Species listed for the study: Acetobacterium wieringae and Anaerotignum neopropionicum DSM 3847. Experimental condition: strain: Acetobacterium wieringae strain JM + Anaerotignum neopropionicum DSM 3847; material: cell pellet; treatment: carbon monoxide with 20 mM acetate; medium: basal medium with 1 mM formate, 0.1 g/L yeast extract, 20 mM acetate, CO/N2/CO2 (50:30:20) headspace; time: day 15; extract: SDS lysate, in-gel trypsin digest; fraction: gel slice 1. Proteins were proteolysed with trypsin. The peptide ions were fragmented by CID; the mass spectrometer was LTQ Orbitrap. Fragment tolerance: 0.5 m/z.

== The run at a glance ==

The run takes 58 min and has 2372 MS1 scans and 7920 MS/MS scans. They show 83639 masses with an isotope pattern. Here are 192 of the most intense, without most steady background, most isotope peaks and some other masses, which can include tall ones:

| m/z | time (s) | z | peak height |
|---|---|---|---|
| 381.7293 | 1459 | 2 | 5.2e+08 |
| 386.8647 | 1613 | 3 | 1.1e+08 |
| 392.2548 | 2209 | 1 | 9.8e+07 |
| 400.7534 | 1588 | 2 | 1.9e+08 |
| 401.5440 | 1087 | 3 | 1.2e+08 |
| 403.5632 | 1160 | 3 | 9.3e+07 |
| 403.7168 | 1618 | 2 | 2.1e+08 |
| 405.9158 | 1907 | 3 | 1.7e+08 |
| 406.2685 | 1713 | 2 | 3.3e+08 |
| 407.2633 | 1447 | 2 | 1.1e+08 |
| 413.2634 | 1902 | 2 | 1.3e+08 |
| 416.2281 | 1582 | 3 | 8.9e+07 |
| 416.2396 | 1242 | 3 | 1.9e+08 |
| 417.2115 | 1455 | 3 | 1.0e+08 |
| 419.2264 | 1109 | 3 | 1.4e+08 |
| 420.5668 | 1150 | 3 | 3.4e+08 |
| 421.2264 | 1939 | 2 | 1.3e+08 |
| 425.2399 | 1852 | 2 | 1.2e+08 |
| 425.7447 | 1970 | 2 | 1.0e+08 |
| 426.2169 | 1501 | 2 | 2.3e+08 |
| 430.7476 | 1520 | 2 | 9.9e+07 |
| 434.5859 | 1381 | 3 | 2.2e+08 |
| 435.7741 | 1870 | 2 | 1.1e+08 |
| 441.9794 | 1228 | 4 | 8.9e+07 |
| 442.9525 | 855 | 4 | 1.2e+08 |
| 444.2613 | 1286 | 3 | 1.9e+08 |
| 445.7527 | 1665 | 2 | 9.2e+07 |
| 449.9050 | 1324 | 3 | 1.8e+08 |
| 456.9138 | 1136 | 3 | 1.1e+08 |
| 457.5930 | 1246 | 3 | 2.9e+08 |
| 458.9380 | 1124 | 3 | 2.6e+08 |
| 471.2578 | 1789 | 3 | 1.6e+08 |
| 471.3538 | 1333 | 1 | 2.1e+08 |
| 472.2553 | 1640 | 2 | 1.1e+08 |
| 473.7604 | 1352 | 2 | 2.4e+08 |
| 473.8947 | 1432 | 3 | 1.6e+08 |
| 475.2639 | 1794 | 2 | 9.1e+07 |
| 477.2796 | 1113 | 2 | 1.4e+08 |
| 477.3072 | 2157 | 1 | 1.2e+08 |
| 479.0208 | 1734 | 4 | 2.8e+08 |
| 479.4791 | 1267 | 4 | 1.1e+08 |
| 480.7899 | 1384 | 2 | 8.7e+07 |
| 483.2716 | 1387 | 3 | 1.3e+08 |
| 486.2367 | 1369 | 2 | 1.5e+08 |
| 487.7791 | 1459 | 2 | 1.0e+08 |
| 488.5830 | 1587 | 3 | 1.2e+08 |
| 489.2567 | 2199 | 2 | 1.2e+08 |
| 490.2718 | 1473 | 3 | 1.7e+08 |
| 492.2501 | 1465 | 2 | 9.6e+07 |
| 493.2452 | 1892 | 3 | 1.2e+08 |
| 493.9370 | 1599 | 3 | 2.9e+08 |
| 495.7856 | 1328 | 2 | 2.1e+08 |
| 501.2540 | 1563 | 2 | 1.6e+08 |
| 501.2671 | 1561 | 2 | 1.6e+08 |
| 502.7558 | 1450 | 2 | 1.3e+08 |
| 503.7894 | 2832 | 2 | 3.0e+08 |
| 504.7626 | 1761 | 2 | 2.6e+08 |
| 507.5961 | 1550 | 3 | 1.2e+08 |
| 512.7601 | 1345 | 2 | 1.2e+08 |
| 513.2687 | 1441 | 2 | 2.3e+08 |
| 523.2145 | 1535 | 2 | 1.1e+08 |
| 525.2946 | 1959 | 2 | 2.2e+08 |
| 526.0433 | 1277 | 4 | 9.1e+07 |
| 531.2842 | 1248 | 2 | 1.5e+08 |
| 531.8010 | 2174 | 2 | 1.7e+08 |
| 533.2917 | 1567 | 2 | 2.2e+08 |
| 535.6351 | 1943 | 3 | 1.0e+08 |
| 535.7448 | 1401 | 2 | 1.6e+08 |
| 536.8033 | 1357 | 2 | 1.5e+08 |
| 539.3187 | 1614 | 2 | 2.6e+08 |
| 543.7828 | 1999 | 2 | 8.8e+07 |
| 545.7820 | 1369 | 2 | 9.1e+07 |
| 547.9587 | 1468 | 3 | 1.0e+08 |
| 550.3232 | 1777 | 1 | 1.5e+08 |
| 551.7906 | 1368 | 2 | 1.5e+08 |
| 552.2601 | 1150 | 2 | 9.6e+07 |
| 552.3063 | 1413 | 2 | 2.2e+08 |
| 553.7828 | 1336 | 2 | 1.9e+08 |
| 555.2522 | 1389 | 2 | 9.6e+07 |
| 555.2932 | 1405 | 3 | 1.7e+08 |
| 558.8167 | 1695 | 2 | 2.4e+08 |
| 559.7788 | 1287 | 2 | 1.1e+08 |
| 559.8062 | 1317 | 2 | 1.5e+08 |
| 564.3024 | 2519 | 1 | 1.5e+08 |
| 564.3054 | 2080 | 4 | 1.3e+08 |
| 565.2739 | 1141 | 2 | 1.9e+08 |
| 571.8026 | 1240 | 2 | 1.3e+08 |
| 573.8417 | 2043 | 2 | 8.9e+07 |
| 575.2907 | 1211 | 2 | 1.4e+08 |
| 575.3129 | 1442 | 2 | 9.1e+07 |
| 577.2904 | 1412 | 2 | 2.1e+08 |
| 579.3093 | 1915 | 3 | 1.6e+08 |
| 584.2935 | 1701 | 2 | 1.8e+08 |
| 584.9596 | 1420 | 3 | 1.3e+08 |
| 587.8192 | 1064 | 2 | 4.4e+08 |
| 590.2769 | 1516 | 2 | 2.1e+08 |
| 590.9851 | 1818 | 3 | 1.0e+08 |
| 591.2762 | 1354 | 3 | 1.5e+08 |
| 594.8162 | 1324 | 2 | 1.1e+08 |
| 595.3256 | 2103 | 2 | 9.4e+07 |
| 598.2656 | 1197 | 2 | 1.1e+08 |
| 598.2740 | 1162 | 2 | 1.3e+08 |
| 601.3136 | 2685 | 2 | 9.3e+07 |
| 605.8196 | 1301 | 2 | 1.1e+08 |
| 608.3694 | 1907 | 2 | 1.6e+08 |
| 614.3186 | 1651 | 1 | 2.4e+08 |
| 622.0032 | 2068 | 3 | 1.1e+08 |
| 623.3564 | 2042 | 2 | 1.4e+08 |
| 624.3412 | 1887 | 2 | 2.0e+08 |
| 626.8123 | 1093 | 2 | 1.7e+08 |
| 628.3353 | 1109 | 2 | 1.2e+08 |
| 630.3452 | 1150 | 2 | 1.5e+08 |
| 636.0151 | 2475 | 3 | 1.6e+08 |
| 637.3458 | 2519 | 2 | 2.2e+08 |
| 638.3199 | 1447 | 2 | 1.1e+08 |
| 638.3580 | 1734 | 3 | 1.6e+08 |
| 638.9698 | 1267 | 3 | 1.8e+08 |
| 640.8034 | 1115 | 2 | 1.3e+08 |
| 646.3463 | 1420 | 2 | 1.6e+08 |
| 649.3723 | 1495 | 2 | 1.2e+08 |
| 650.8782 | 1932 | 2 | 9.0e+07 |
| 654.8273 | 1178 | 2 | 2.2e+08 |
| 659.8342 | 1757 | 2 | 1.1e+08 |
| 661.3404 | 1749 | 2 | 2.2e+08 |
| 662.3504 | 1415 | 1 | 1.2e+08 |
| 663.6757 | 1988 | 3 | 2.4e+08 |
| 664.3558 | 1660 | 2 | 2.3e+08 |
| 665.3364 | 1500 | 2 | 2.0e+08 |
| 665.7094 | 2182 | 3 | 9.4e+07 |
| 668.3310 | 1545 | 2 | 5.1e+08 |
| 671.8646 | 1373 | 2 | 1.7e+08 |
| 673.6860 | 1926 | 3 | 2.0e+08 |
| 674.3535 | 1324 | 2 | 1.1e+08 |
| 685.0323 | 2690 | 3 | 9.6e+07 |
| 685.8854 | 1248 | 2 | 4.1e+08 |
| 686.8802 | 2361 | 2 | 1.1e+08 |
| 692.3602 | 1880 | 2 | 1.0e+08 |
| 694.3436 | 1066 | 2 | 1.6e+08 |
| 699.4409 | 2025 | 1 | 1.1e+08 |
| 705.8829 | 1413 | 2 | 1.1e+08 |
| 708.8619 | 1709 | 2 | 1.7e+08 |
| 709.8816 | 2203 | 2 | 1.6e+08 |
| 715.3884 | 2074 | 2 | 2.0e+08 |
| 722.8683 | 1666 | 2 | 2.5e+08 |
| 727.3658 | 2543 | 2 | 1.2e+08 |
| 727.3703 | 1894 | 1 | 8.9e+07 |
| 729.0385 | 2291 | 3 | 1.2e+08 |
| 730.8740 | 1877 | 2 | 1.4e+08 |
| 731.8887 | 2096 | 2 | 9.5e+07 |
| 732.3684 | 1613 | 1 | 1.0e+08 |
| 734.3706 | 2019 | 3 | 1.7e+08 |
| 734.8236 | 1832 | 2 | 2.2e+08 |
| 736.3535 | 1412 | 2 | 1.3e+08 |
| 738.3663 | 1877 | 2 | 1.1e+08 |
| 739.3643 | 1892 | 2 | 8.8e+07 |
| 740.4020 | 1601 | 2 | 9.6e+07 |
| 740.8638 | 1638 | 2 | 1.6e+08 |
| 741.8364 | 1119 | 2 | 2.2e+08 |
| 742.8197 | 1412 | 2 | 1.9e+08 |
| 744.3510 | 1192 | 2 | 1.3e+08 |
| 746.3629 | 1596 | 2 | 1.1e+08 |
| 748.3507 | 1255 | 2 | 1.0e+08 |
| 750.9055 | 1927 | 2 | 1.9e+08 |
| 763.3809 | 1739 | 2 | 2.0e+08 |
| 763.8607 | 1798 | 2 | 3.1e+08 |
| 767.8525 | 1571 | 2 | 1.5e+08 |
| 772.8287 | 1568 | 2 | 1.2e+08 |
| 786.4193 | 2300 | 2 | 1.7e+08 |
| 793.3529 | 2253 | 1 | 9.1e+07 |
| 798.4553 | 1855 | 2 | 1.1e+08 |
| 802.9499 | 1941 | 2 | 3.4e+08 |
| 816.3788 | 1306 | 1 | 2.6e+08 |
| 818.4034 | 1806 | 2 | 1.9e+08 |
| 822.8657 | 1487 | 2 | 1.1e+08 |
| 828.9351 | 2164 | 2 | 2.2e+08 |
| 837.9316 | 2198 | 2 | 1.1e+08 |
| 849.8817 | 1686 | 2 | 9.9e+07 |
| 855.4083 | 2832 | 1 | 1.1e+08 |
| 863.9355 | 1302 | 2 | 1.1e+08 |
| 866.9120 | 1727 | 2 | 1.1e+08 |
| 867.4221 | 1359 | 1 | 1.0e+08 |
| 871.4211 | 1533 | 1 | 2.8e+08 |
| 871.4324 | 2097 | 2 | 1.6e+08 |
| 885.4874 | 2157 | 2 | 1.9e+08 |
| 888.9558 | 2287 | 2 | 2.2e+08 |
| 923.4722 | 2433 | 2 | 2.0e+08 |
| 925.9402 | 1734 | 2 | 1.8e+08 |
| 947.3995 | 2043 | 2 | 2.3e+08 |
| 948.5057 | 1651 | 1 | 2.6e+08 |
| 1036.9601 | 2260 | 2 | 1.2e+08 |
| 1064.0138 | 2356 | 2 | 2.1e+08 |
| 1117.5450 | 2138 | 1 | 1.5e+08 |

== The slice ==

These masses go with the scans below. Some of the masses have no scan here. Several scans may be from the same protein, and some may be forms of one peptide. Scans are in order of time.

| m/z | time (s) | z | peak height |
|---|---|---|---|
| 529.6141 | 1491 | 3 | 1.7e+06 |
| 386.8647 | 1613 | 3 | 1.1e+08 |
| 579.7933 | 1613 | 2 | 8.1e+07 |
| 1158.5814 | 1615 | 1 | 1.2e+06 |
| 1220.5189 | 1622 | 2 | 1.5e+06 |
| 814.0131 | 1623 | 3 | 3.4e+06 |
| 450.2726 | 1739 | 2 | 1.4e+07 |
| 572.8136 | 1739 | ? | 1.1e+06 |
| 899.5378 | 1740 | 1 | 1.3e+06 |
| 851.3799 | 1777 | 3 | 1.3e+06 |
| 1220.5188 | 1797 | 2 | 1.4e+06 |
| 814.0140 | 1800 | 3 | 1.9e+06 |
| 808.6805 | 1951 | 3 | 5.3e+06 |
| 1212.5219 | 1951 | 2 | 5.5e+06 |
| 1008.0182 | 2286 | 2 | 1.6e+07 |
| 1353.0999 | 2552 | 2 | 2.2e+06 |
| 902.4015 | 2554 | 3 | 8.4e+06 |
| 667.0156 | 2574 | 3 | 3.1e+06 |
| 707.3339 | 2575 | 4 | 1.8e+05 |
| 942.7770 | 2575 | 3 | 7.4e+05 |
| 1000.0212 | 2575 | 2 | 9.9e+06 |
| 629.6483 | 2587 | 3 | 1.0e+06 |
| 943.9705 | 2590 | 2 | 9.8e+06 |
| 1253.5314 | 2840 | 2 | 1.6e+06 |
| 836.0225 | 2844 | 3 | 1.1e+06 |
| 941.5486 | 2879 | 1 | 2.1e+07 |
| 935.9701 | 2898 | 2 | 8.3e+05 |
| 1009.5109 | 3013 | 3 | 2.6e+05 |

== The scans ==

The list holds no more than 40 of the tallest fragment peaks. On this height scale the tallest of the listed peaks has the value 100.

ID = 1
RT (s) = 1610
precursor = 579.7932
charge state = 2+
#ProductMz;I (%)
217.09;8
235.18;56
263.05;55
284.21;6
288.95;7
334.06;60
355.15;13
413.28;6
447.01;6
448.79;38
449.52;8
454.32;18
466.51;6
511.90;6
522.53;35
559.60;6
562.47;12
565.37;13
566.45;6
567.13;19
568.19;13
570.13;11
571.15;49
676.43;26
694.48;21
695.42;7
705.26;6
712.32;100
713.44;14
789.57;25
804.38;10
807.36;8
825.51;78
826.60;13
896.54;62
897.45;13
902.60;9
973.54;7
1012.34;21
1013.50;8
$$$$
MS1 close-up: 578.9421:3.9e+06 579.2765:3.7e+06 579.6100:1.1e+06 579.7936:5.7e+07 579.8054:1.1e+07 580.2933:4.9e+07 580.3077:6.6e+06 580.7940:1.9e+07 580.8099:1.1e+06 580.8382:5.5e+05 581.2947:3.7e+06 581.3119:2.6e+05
Proposed sequence: DFALEEVAHK
Chance of being right: 99%
Fragment assignments:
a2	235.18
b2	263.05
y2	284.21
b3	334.06
y3	355.15
y7^2	413.28
y8^2	448.79
y4	454.32
y9^2	522.53
parent-H2O^2	571.15
b6	705.26
y6	712.32
y6 iso1	713.44
b7	804.38
y7-H2O	807.36
y7	825.51
y7 iso1	826.60
y8	896.54
y8 iso1	897.45
b9	1012.34
b9 iso1	1013.50

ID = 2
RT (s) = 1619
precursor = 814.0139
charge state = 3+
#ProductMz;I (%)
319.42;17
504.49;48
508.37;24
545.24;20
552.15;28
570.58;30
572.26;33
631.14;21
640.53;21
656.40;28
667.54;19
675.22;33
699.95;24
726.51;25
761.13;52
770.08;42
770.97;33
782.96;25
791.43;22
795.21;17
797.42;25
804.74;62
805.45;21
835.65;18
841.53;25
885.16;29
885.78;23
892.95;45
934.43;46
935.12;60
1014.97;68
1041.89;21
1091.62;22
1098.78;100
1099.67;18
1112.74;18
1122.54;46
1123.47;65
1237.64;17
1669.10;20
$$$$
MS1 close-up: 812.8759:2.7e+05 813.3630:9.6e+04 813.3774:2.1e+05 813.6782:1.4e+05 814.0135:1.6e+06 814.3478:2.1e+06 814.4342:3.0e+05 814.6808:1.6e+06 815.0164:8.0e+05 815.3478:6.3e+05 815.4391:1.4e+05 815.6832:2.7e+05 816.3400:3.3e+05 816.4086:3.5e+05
Proposed sequence: MQVSPLDC(cam)M(ox)GC(cam)GSC(cam)AVVC(cam)PAPK
Chance of being right: 90%
Fragment assignments:
y10^2	545.24
y5	572.26
b6	656.40
y7	770.08
b14-H2O^2	791.43
y15^2 or b15^2	835.65
y8	841.53
b16^2	885.16
y16^2	892.95
b17^2	935.12
b18^2	1014.97
y19^2	1041.89
b20^2	1098.78

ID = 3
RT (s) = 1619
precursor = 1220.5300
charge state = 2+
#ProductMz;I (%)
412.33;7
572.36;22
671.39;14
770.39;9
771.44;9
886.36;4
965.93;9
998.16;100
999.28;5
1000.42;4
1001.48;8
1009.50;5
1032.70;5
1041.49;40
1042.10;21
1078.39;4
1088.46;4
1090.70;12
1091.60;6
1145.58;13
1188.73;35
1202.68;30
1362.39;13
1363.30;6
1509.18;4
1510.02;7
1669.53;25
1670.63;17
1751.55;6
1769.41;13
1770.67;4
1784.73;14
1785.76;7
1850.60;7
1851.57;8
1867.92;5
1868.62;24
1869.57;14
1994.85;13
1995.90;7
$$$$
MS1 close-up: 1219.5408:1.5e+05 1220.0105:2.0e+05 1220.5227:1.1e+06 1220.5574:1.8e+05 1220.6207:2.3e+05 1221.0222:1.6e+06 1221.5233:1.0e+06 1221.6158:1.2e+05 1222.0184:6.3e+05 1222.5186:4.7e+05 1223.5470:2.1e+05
The same neutral mass as scan 2, in a different charge state and at about the same time. Recurring here: scan 2's y5, y7 and y19^2.
Proposed sequence: MQVSPLDC(cam)M(ox)GC(cam)GSC(cam)AVVC(cam)PAPK
Chance of being right: 90%
Fragment assignments:
y4	412.33
y5	572.36
y6	671.39
y7	770.39
b7	771.44
y18^2	998.16
y9	1001.48
y19^2	1041.49
b9	1078.39
y10	1088.46
y11	1145.58
y15	1669.53
b16-H2O	1751.55
y16	1784.73
y16 iso1	1785.76
b17	1868.62
b17 iso1	1869.57
y18	1994.85
y18 iso1	1995.90

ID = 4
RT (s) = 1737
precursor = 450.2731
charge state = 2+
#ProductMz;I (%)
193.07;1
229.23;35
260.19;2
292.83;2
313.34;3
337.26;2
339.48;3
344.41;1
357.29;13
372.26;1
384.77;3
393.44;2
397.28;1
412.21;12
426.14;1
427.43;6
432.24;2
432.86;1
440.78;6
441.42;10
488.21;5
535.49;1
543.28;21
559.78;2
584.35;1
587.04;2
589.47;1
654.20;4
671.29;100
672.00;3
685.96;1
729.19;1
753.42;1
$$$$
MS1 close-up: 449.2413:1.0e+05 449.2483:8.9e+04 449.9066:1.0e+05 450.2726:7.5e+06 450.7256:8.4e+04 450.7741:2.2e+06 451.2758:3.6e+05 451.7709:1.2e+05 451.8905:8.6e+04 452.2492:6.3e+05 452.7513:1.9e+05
Proposed sequence: KALVMQPL
Chance of being right: 99%
Fragment assignments:
y2	229.23
b3	313.34
y3	357.29
b7^2	384.77
b4	412.21
parent-H2O^2	441.42
y4	488.21
b5	543.28
b6-NH3	654.20
b6	671.29

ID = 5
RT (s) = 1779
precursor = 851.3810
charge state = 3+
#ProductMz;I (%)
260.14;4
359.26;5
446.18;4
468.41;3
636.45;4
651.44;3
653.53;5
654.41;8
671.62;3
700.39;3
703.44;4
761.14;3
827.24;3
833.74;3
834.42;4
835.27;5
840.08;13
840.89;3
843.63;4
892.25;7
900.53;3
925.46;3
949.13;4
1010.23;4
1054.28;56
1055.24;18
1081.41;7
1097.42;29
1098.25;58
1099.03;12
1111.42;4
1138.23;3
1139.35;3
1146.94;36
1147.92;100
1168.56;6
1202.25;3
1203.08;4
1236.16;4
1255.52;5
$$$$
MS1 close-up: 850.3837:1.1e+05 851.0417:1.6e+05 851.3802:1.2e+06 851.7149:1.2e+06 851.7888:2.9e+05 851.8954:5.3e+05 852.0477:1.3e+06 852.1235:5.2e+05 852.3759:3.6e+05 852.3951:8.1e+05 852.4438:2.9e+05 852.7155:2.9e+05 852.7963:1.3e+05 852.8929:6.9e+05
Proposed sequence: MQVSPLDC(cam)MGC(cam)GSC(cam)AVVC(cam)PAPKK
Chance of being right: 90%
Fragment assignments:
b2	260.14
b3	359.26
b4	446.18
y6	700.39
y17^2	949.13
y19^2	1054.28
y20^2	1097.42
y21^2	1146.94

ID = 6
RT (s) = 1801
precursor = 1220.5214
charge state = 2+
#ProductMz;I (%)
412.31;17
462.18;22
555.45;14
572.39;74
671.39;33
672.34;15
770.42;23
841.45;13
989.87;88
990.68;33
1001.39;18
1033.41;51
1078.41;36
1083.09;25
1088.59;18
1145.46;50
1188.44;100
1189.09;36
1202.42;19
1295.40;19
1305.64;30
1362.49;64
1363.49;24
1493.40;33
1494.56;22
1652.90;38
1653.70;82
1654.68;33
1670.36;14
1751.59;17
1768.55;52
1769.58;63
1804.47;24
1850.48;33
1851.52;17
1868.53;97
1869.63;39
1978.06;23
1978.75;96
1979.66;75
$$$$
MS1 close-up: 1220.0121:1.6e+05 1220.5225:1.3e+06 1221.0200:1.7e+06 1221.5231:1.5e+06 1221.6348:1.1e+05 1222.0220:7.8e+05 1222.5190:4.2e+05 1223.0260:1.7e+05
Same neutral mass as scan 2, at another charge, but 3 min later. A modification may sit on another residue here, which would move the fragments between the two sites. Shared peaks include scan 2's y5, y7 and y8.
Proposed sequence: M(ox)QVSPLDC(cam)MGC(cam)GSC(cam)AVVC(cam)PAPK
Chance of being right: 99%
Fragment assignments:
y4	412.31
b4	462.18
y5	572.39
y6	671.39
y7	770.42
y8	841.45
y18^2	989.87
y9	1001.39
y19^2	1033.41
b9	1078.41
y20^2	1083.09
y10	1088.59
y11	1145.46
b11	1295.40
y12	1305.64
y13	1362.49
y13 iso1	1363.49
y14	1493.40
y14 iso1	1494.56
y15	1653.70
y15 iso1	1654.68
b15	1670.36
b16-H2O or y16-NH3	1751.59
y16	1768.55
b16	1769.58
b17	1868.53
b17 iso1	1869.63
y18	1978.75
y18 iso1	1979.66

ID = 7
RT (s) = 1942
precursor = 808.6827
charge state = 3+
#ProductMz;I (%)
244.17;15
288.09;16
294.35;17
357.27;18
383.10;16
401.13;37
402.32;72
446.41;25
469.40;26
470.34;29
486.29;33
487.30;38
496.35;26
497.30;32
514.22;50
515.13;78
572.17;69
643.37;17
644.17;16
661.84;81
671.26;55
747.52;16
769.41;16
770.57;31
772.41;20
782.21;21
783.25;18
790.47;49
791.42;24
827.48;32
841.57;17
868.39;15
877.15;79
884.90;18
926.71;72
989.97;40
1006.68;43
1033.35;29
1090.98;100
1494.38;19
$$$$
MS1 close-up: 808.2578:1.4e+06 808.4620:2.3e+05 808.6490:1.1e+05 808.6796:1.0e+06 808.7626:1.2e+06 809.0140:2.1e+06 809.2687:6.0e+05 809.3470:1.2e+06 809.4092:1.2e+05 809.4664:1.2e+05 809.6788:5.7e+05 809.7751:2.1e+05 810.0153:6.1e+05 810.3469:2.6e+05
Against scan 2, this peptide measures about 15.99 Da lighter. Recurring here: that scan's y5, y7 and y8. Moved by the same mass, divided by the ion's charge: that scan's b16^2 to 877.15, b17^2 to 926.71, b18^2 to 1006.68, b20^2 to 1090.98, y16^2 to 884.90.
Proposed sequence: MQVSPLDC(cam)MGC(cam)GSC(cam)AVVC(cam)PAPK
Chance of being right: 90%
Fragment assignments:
y2	244.17
b4	446.41
y5	572.17
y6	671.26
y14^2	747.52
y7	770.57
y15^2	827.48
y8	841.57
b16-H2O^2	868.39
b16^2	877.15
y16^2	884.90
b17^2	926.71
y18^2	989.97
b18^2	1006.68
y19^2	1033.35
b20^2	1090.98

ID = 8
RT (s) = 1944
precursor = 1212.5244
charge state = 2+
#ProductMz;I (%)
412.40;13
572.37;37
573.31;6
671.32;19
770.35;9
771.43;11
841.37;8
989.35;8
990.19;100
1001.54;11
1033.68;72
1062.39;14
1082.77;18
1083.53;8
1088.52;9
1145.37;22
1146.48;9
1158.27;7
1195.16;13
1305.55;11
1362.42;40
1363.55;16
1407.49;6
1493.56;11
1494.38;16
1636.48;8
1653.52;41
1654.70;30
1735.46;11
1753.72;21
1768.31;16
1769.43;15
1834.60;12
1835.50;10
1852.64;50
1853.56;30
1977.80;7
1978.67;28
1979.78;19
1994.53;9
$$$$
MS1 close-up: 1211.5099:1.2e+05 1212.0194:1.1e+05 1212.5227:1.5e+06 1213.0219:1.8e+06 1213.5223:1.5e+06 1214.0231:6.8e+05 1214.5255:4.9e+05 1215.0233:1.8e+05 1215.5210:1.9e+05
The same neutral mass as scan 7, at another charge and at about the same time. Recurring here: scan 7's y5, y6, y7, y8, y18^2 and y19^2.
Proposed sequence: MQVSPLDC(cam)MGC(cam)GSC(cam)AVVC(cam)PAPK
Chance of being right: 99%
Fragment assignments:
y4	412.40
y5	572.37
y6	671.32
y7	770.35
b7	771.43
y8	841.37
y18^2	990.19
y9	1001.54
y19^2	1033.68
b9	1062.39
y20^2	1082.77
y10	1088.52
y11	1145.37
y11 iso1	1146.48
y12	1305.55
y13	1362.42
y13 iso1	1363.55
y14	1493.56
b15-H2O or y15-NH3	1636.48
y15	1653.52
y15 iso1	1654.70
b16-H2O	1735.46
b16	1753.72
b17-H2O	1834.60
b17-H2O iso1	1835.50
b17	1852.64
b17 iso1	1853.56
y18	1978.67
y18 iso1	1979.78
b18-H2O	1994.53

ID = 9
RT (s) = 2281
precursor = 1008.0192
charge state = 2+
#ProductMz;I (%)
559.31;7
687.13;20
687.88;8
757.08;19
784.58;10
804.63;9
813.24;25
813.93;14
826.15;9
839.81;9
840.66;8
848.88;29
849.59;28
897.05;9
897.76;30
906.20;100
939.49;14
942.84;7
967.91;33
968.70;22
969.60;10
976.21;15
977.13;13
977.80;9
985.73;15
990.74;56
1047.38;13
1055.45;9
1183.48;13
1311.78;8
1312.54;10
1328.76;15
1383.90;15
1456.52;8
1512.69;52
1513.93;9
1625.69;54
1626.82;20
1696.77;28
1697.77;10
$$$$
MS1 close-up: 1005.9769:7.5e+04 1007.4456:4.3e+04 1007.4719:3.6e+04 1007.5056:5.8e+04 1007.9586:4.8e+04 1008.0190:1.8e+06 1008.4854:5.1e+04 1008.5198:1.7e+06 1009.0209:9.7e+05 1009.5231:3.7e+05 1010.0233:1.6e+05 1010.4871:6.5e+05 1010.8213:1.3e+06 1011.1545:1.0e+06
Proposed sequence: KALVM(ox)QPLASQEAEIANW
Chance of being right: 99%
Fragment assignments:
b5	559.31
b6	687.13
b14^2	757.08
b7	784.58
b16^2	848.88
b17^2	906.20
y9	1047.38
b10	1055.45
b11	1183.48
b12	1312.54
y12	1328.76
b13	1383.90
y13	1456.52
b14	1512.69
b15	1625.69
b15 iso1	1626.82
b16	1696.77
b16 iso1	1697.77

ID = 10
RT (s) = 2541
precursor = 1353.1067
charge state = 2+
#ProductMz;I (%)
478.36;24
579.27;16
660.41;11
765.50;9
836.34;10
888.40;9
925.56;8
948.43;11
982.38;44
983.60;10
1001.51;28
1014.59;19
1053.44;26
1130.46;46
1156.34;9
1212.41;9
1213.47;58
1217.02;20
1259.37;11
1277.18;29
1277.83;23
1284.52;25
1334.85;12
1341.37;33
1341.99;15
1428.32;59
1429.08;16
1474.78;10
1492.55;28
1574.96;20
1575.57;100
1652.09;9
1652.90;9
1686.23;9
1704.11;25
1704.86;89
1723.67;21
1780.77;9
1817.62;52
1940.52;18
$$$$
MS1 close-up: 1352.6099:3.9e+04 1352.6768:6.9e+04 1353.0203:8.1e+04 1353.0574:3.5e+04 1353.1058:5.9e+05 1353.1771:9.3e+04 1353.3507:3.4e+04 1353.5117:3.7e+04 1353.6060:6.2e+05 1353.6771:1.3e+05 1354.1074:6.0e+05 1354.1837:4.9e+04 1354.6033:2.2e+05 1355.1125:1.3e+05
Proposed sequence: GSQFEEPLLEFSGAC(cam)AGC(cam)GETPYAK
Chance of being right: 99%
Fragment assignments:
y4	478.36
y5	579.27
b6-H2O	660.41
y7	765.50
b8	888.40
y8	925.56
y9	982.38
b9	1001.51
y19^2	1014.59
y10	1053.44
b10	1130.46
y11	1213.47
y22^2	1217.02
b11-H2O	1259.37
b11	1277.83
y12	1284.52
y13	1341.37
y14	1428.32
b14-H2O	1474.78
b14	1492.55
y15	1575.57
y16	1704.86
b16	1723.67
b17	1780.77
y17	1817.62

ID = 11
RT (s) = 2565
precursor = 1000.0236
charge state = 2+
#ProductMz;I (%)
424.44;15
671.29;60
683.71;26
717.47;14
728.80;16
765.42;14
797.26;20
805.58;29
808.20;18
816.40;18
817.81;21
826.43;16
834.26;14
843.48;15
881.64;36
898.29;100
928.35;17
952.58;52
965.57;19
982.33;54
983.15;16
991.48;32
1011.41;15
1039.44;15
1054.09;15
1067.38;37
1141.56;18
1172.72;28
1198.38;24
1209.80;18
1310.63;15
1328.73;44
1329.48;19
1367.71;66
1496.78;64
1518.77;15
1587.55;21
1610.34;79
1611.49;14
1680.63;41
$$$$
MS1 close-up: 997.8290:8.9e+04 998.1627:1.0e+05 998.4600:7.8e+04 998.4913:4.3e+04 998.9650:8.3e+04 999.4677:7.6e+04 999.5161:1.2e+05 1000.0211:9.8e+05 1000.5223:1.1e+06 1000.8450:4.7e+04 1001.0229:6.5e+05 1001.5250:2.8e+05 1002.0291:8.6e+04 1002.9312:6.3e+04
Compared with scan 9, the neutral mass is about 15.99 Da lighter. The peaks in common include that scan's y12. Shifted by that mass: that scan's b6 to 671.29, b10 to 1039.44, b13 to 1367.71, b14 to 1496.78, b16 to 1680.63.
Proposed sequence: KALVMQPLASQEAEIANW
Chance of being right: 99%
Fragment assignments:
b6	671.29
b15^2	805.58
b8	881.64
b17^2	898.29
b9	952.58
parent-H2O^2	991.48
b10	1039.44
y12-H2O	1310.63
y12	1328.73
b13	1367.71
b14	1496.78
y14	1587.55
b16	1680.63

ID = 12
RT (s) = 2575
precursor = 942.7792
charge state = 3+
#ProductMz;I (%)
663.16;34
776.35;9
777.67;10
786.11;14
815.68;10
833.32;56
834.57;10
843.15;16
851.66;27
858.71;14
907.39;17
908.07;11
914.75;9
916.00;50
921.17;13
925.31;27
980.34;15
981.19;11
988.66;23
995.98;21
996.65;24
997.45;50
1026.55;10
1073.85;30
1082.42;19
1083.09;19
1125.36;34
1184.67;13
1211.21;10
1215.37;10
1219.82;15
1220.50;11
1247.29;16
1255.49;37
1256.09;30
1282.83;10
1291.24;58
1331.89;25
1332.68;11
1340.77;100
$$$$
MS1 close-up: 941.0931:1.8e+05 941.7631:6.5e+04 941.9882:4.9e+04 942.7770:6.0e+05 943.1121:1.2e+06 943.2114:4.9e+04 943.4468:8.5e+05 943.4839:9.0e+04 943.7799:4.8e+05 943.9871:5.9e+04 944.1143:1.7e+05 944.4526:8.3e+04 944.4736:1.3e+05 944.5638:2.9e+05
Proposed sequence: DGRGPAWANSLFEDNAEYGLGM(ox)AAAVK
Chance of being right: 99%
Fragment assignments:
y7	663.16
y8	776.35
y15^2	777.67
b15^2	815.68
y9	833.32
y16^2 or b16^2	851.66
y17^2	908.07
b17^2	916.00
b9	925.31
b18^2	997.45
b20^2	1082.42
y11 or b11	1125.36
b22^2	1184.67
b23^2	1219.82
b24^2	1255.49
b25^2	1291.24
b26^2	1340.77

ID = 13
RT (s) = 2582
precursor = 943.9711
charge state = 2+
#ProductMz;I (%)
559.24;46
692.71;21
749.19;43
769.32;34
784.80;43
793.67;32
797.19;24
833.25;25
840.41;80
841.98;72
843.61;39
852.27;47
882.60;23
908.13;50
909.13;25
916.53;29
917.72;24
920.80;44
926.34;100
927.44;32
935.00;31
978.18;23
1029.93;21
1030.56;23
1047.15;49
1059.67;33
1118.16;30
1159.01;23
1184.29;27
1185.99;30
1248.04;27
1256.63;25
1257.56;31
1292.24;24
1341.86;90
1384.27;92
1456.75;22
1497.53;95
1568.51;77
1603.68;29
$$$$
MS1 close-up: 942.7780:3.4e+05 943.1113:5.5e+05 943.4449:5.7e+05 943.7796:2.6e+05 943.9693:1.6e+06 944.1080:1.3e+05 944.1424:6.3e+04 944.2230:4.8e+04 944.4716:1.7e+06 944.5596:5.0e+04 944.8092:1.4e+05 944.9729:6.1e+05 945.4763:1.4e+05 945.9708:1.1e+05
Compared with scan 9, this peptide measures about 128.10 Da lighter. Shared peaks include scan 9's y9 and y13. Moved by the same mass: that scan's b6 to 559.24 (b5 here), b12 to 1184.29 (b11 here), b15 to 1497.53 (b14 here), b16 to 1568.51 (b15 here).
Proposed sequence: ALVM(ox)QPLASQEAEIANW
Chance of being right: 99%
Fragment assignments:
b5	559.24
b7	769.32
b8	840.41
parent-H2O^2	935.00
y9	1047.15
y10	1118.16
b11	1184.29
y13	1456.75
b14	1497.53
b15	1568.51
y14	1603.68

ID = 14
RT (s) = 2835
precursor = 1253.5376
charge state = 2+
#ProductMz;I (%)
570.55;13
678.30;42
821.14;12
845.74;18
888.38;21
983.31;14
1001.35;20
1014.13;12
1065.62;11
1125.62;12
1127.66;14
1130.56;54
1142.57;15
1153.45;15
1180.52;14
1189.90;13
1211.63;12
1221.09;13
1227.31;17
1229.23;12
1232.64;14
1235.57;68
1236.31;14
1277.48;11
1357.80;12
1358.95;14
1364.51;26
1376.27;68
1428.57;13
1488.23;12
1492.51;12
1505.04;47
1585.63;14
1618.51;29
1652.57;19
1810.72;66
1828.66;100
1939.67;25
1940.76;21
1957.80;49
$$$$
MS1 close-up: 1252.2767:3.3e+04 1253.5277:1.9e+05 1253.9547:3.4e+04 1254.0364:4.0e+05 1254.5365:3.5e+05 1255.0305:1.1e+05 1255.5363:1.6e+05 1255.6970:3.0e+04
Compared with scan 10, the neutral mass is about 199.14 Da lighter. Shared peaks include that scan's b8, b9, b10, b11 and b14. Moved by the same mass: scan 10's y11 to 1014.13 (y9 here), y13 to 1142.57 (y11 here), y14 to 1229.23 (y12 here), y15 to 1376.27 (y13 here), y17 to 1618.51 (y15 here).
Proposed sequence: GSQFEEPLLEFSGAC(cam)AGC(cam)GETPY
Chance of being right: 90%
Fragment assignments:
b6	678.30
b8	888.38
b9-H2O	983.31
b9	1001.35
y9	1014.13
b10	1130.56
y11	1142.57
y12	1229.23
b11	1277.48
b12	1364.51
y13	1376.27
b14	1492.51
y15	1618.51
b15	1652.57
y17	1828.66
y18-H2O	1939.67
y18	1957.80

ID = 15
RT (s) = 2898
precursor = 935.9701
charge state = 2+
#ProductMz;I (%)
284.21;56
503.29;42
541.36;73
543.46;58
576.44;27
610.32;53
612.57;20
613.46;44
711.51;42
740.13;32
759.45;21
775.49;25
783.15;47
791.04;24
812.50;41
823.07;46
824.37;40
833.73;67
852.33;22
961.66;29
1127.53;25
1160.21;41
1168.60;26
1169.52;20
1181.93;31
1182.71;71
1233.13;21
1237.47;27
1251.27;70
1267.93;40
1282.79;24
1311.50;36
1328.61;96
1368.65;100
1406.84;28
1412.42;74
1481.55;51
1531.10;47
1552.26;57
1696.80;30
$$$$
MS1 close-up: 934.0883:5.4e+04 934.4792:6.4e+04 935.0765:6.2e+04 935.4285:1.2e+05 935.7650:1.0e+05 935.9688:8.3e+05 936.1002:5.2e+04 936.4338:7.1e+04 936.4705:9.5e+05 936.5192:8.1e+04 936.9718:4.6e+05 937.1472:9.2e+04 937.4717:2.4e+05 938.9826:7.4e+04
Proposed sequence: ALVMQPLASQEAEIANW
Chance of being right: 35%
Fragment assignments:
b3	284.21
y4	503.29
b5	543.46
b8	824.37
b11	1168.60
b11 iso1	1169.52
y12	1328.61
b13	1368.65
b14	1481.55

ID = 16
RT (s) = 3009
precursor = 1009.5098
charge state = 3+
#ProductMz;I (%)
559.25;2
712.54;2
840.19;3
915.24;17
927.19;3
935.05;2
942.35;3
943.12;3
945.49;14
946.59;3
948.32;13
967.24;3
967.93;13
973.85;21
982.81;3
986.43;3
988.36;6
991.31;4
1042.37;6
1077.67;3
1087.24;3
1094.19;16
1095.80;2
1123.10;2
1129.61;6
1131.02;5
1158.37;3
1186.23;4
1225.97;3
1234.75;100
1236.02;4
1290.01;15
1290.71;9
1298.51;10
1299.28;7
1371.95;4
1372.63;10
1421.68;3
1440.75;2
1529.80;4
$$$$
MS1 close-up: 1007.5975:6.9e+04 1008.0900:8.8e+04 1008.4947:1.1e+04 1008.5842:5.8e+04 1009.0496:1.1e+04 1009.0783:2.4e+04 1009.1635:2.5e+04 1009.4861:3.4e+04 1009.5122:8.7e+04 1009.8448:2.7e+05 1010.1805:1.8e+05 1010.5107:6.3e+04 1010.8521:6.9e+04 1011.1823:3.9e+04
Proposed sequence: ALVM(ox)QPLASQEAEIANWDFALEEVAHK
Chance of being right: 99%
Fragment assignments:
b5	559.25
y6	712.54
y24^3	915.24
b17^2	935.05
y25^3	948.32
y17^2	986.43
y19^2	1094.19
y20^2	1129.61
y21^2	1186.23
y22^2	1234.75
y23-H2O^2 or y23-NH3^2	1290.01
y23^2	1298.51
y24^2 or b25^2	1372.63
y25^2	1421.68
y13	1529.80

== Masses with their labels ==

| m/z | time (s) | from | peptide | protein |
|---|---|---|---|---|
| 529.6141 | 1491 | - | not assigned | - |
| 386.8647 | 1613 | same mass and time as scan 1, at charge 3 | DFALEEVAHK | Pyruvate:ferredoxin oxidoreductase (A0A136WEC6) |
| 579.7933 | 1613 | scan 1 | DFALEEVAHK | Pyruvate:ferredoxin oxidoreductase (A0A136WEC6) |
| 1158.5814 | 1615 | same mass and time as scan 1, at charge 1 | DFALEEVAHK | Pyruvate:ferredoxin oxidoreductase (A0A136WEC6) |
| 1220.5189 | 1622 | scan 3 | MQVSPLDC(cam)M(ox)GC(cam)GSC(cam)AVVC(cam)PAPK | Pyruvate:ferredoxin oxidoreductase (A0A136WEC6) |
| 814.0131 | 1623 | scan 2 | MQVSPLDC(cam)M(ox)GC(cam)GSC(cam)AVVC(cam)PAPK | Pyruvate:ferredoxin oxidoreductase (A0A136WEC6) |
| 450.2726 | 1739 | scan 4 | KALVMQPL | Pyruvate:ferredoxin oxidoreductase (A0A136WEC6) |
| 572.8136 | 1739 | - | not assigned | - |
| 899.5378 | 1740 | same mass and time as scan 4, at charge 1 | KALVMQPL | Pyruvate:ferredoxin oxidoreductase (A0A136WEC6) |
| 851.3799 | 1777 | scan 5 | MQVSPLDC(cam)MGC(cam)GSC(cam)AVVC(cam)PAPKK | Pyruvate:ferredoxin oxidoreductase (A0A136WEC6) |
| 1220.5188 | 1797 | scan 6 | M(ox)QVSPLDC(cam)MGC(cam)GSC(cam)AVVC(cam)PAPK | Pyruvate:ferredoxin oxidoreductase (A0A136WEC6) |
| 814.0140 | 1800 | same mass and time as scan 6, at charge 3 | M(ox)QVSPLDC(cam)MGC(cam)GSC(cam)AVVC(cam)PAPK | Pyruvate:ferredoxin oxidoreductase (A0A136WEC6) |
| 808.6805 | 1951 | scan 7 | MQVSPLDC(cam)MGC(cam)GSC(cam)AVVC(cam)PAPK | Pyruvate:ferredoxin oxidoreductase (A0A136WEC6) |
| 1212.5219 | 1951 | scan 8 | MQVSPLDC(cam)MGC(cam)GSC(cam)AVVC(cam)PAPK | Pyruvate:ferredoxin oxidoreductase (A0A136WEC6) |
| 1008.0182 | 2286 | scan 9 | KALVM(ox)QPLASQEAEIANW | Pyruvate:ferredoxin oxidoreductase (A0A136WEC6) |
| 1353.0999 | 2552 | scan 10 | GSQFEEPLLEFSGAC(cam)AGC(cam)GETPYAK | Pyruvate:ferredoxin oxidoreductase (A0A136WEC6) |
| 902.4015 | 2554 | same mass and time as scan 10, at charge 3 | GSQFEEPLLEFSGAC(cam)AGC(cam)GETPYAK | Pyruvate:ferredoxin oxidoreductase (A0A136WEC6) |
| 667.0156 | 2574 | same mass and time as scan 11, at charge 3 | KALVMQPLASQEAEIANW | Pyruvate:ferredoxin oxidoreductase (A0A136WEC6) |
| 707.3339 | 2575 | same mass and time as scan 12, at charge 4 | DGRGPAWANSLFEDNAEYGLGM(ox)AAAVK | Pyruvate:ferredoxin oxidoreductase (A0A136WEC6) |
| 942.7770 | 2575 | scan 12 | DGRGPAWANSLFEDNAEYGLGM(ox)AAAVK | Pyruvate:ferredoxin oxidoreductase (A0A136WEC6) |
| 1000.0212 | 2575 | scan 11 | KALVMQPLASQEAEIANW | Pyruvate:ferredoxin oxidoreductase (A0A136WEC6) |
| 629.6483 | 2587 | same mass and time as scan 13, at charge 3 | ALVM(ox)QPLASQEAEIANW | Pyruvate:ferredoxin oxidoreductase (A0A136WEC6) |
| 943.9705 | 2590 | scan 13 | ALVM(ox)QPLASQEAEIANW | Pyruvate:ferredoxin oxidoreductase (A0A136WEC6) |
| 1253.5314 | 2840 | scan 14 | GSQFEEPLLEFSGAC(cam)AGC(cam)GETPY | Pyruvate:ferredoxin oxidoreductase (A0A136WEC6) |
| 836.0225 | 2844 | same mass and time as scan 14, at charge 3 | GSQFEEPLLEFSGAC(cam)AGC(cam)GETPY | Pyruvate:ferredoxin oxidoreductase (A0A136WEC6) |
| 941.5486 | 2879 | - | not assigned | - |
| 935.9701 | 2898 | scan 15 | ALVMQPLASQEAEIANW (only a guess) | Pyruvate:ferredoxin oxidoreductase (A0A136WEC6), if the peptide is right |
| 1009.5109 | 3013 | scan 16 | ALVM(ox)QPLASQEAEIANWDFALEEVAHK | Pyruvate:ferredoxin oxidoreductase (A0A136WEC6) |

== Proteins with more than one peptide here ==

- Scans 1, 2, 3, 4, 5, 6, 7, 8, 9, 10, 11, 12, 13, 14 and 16: 10 peptides of Pyruvate:ferredoxin oxidoreductase (nifJ_3, A0A136WEC6, Anaerotignum neopropionicum). These scans cover residues 740-789, 800-824 and 860-886 of its 1175 residues. Scan 15 may belong here too.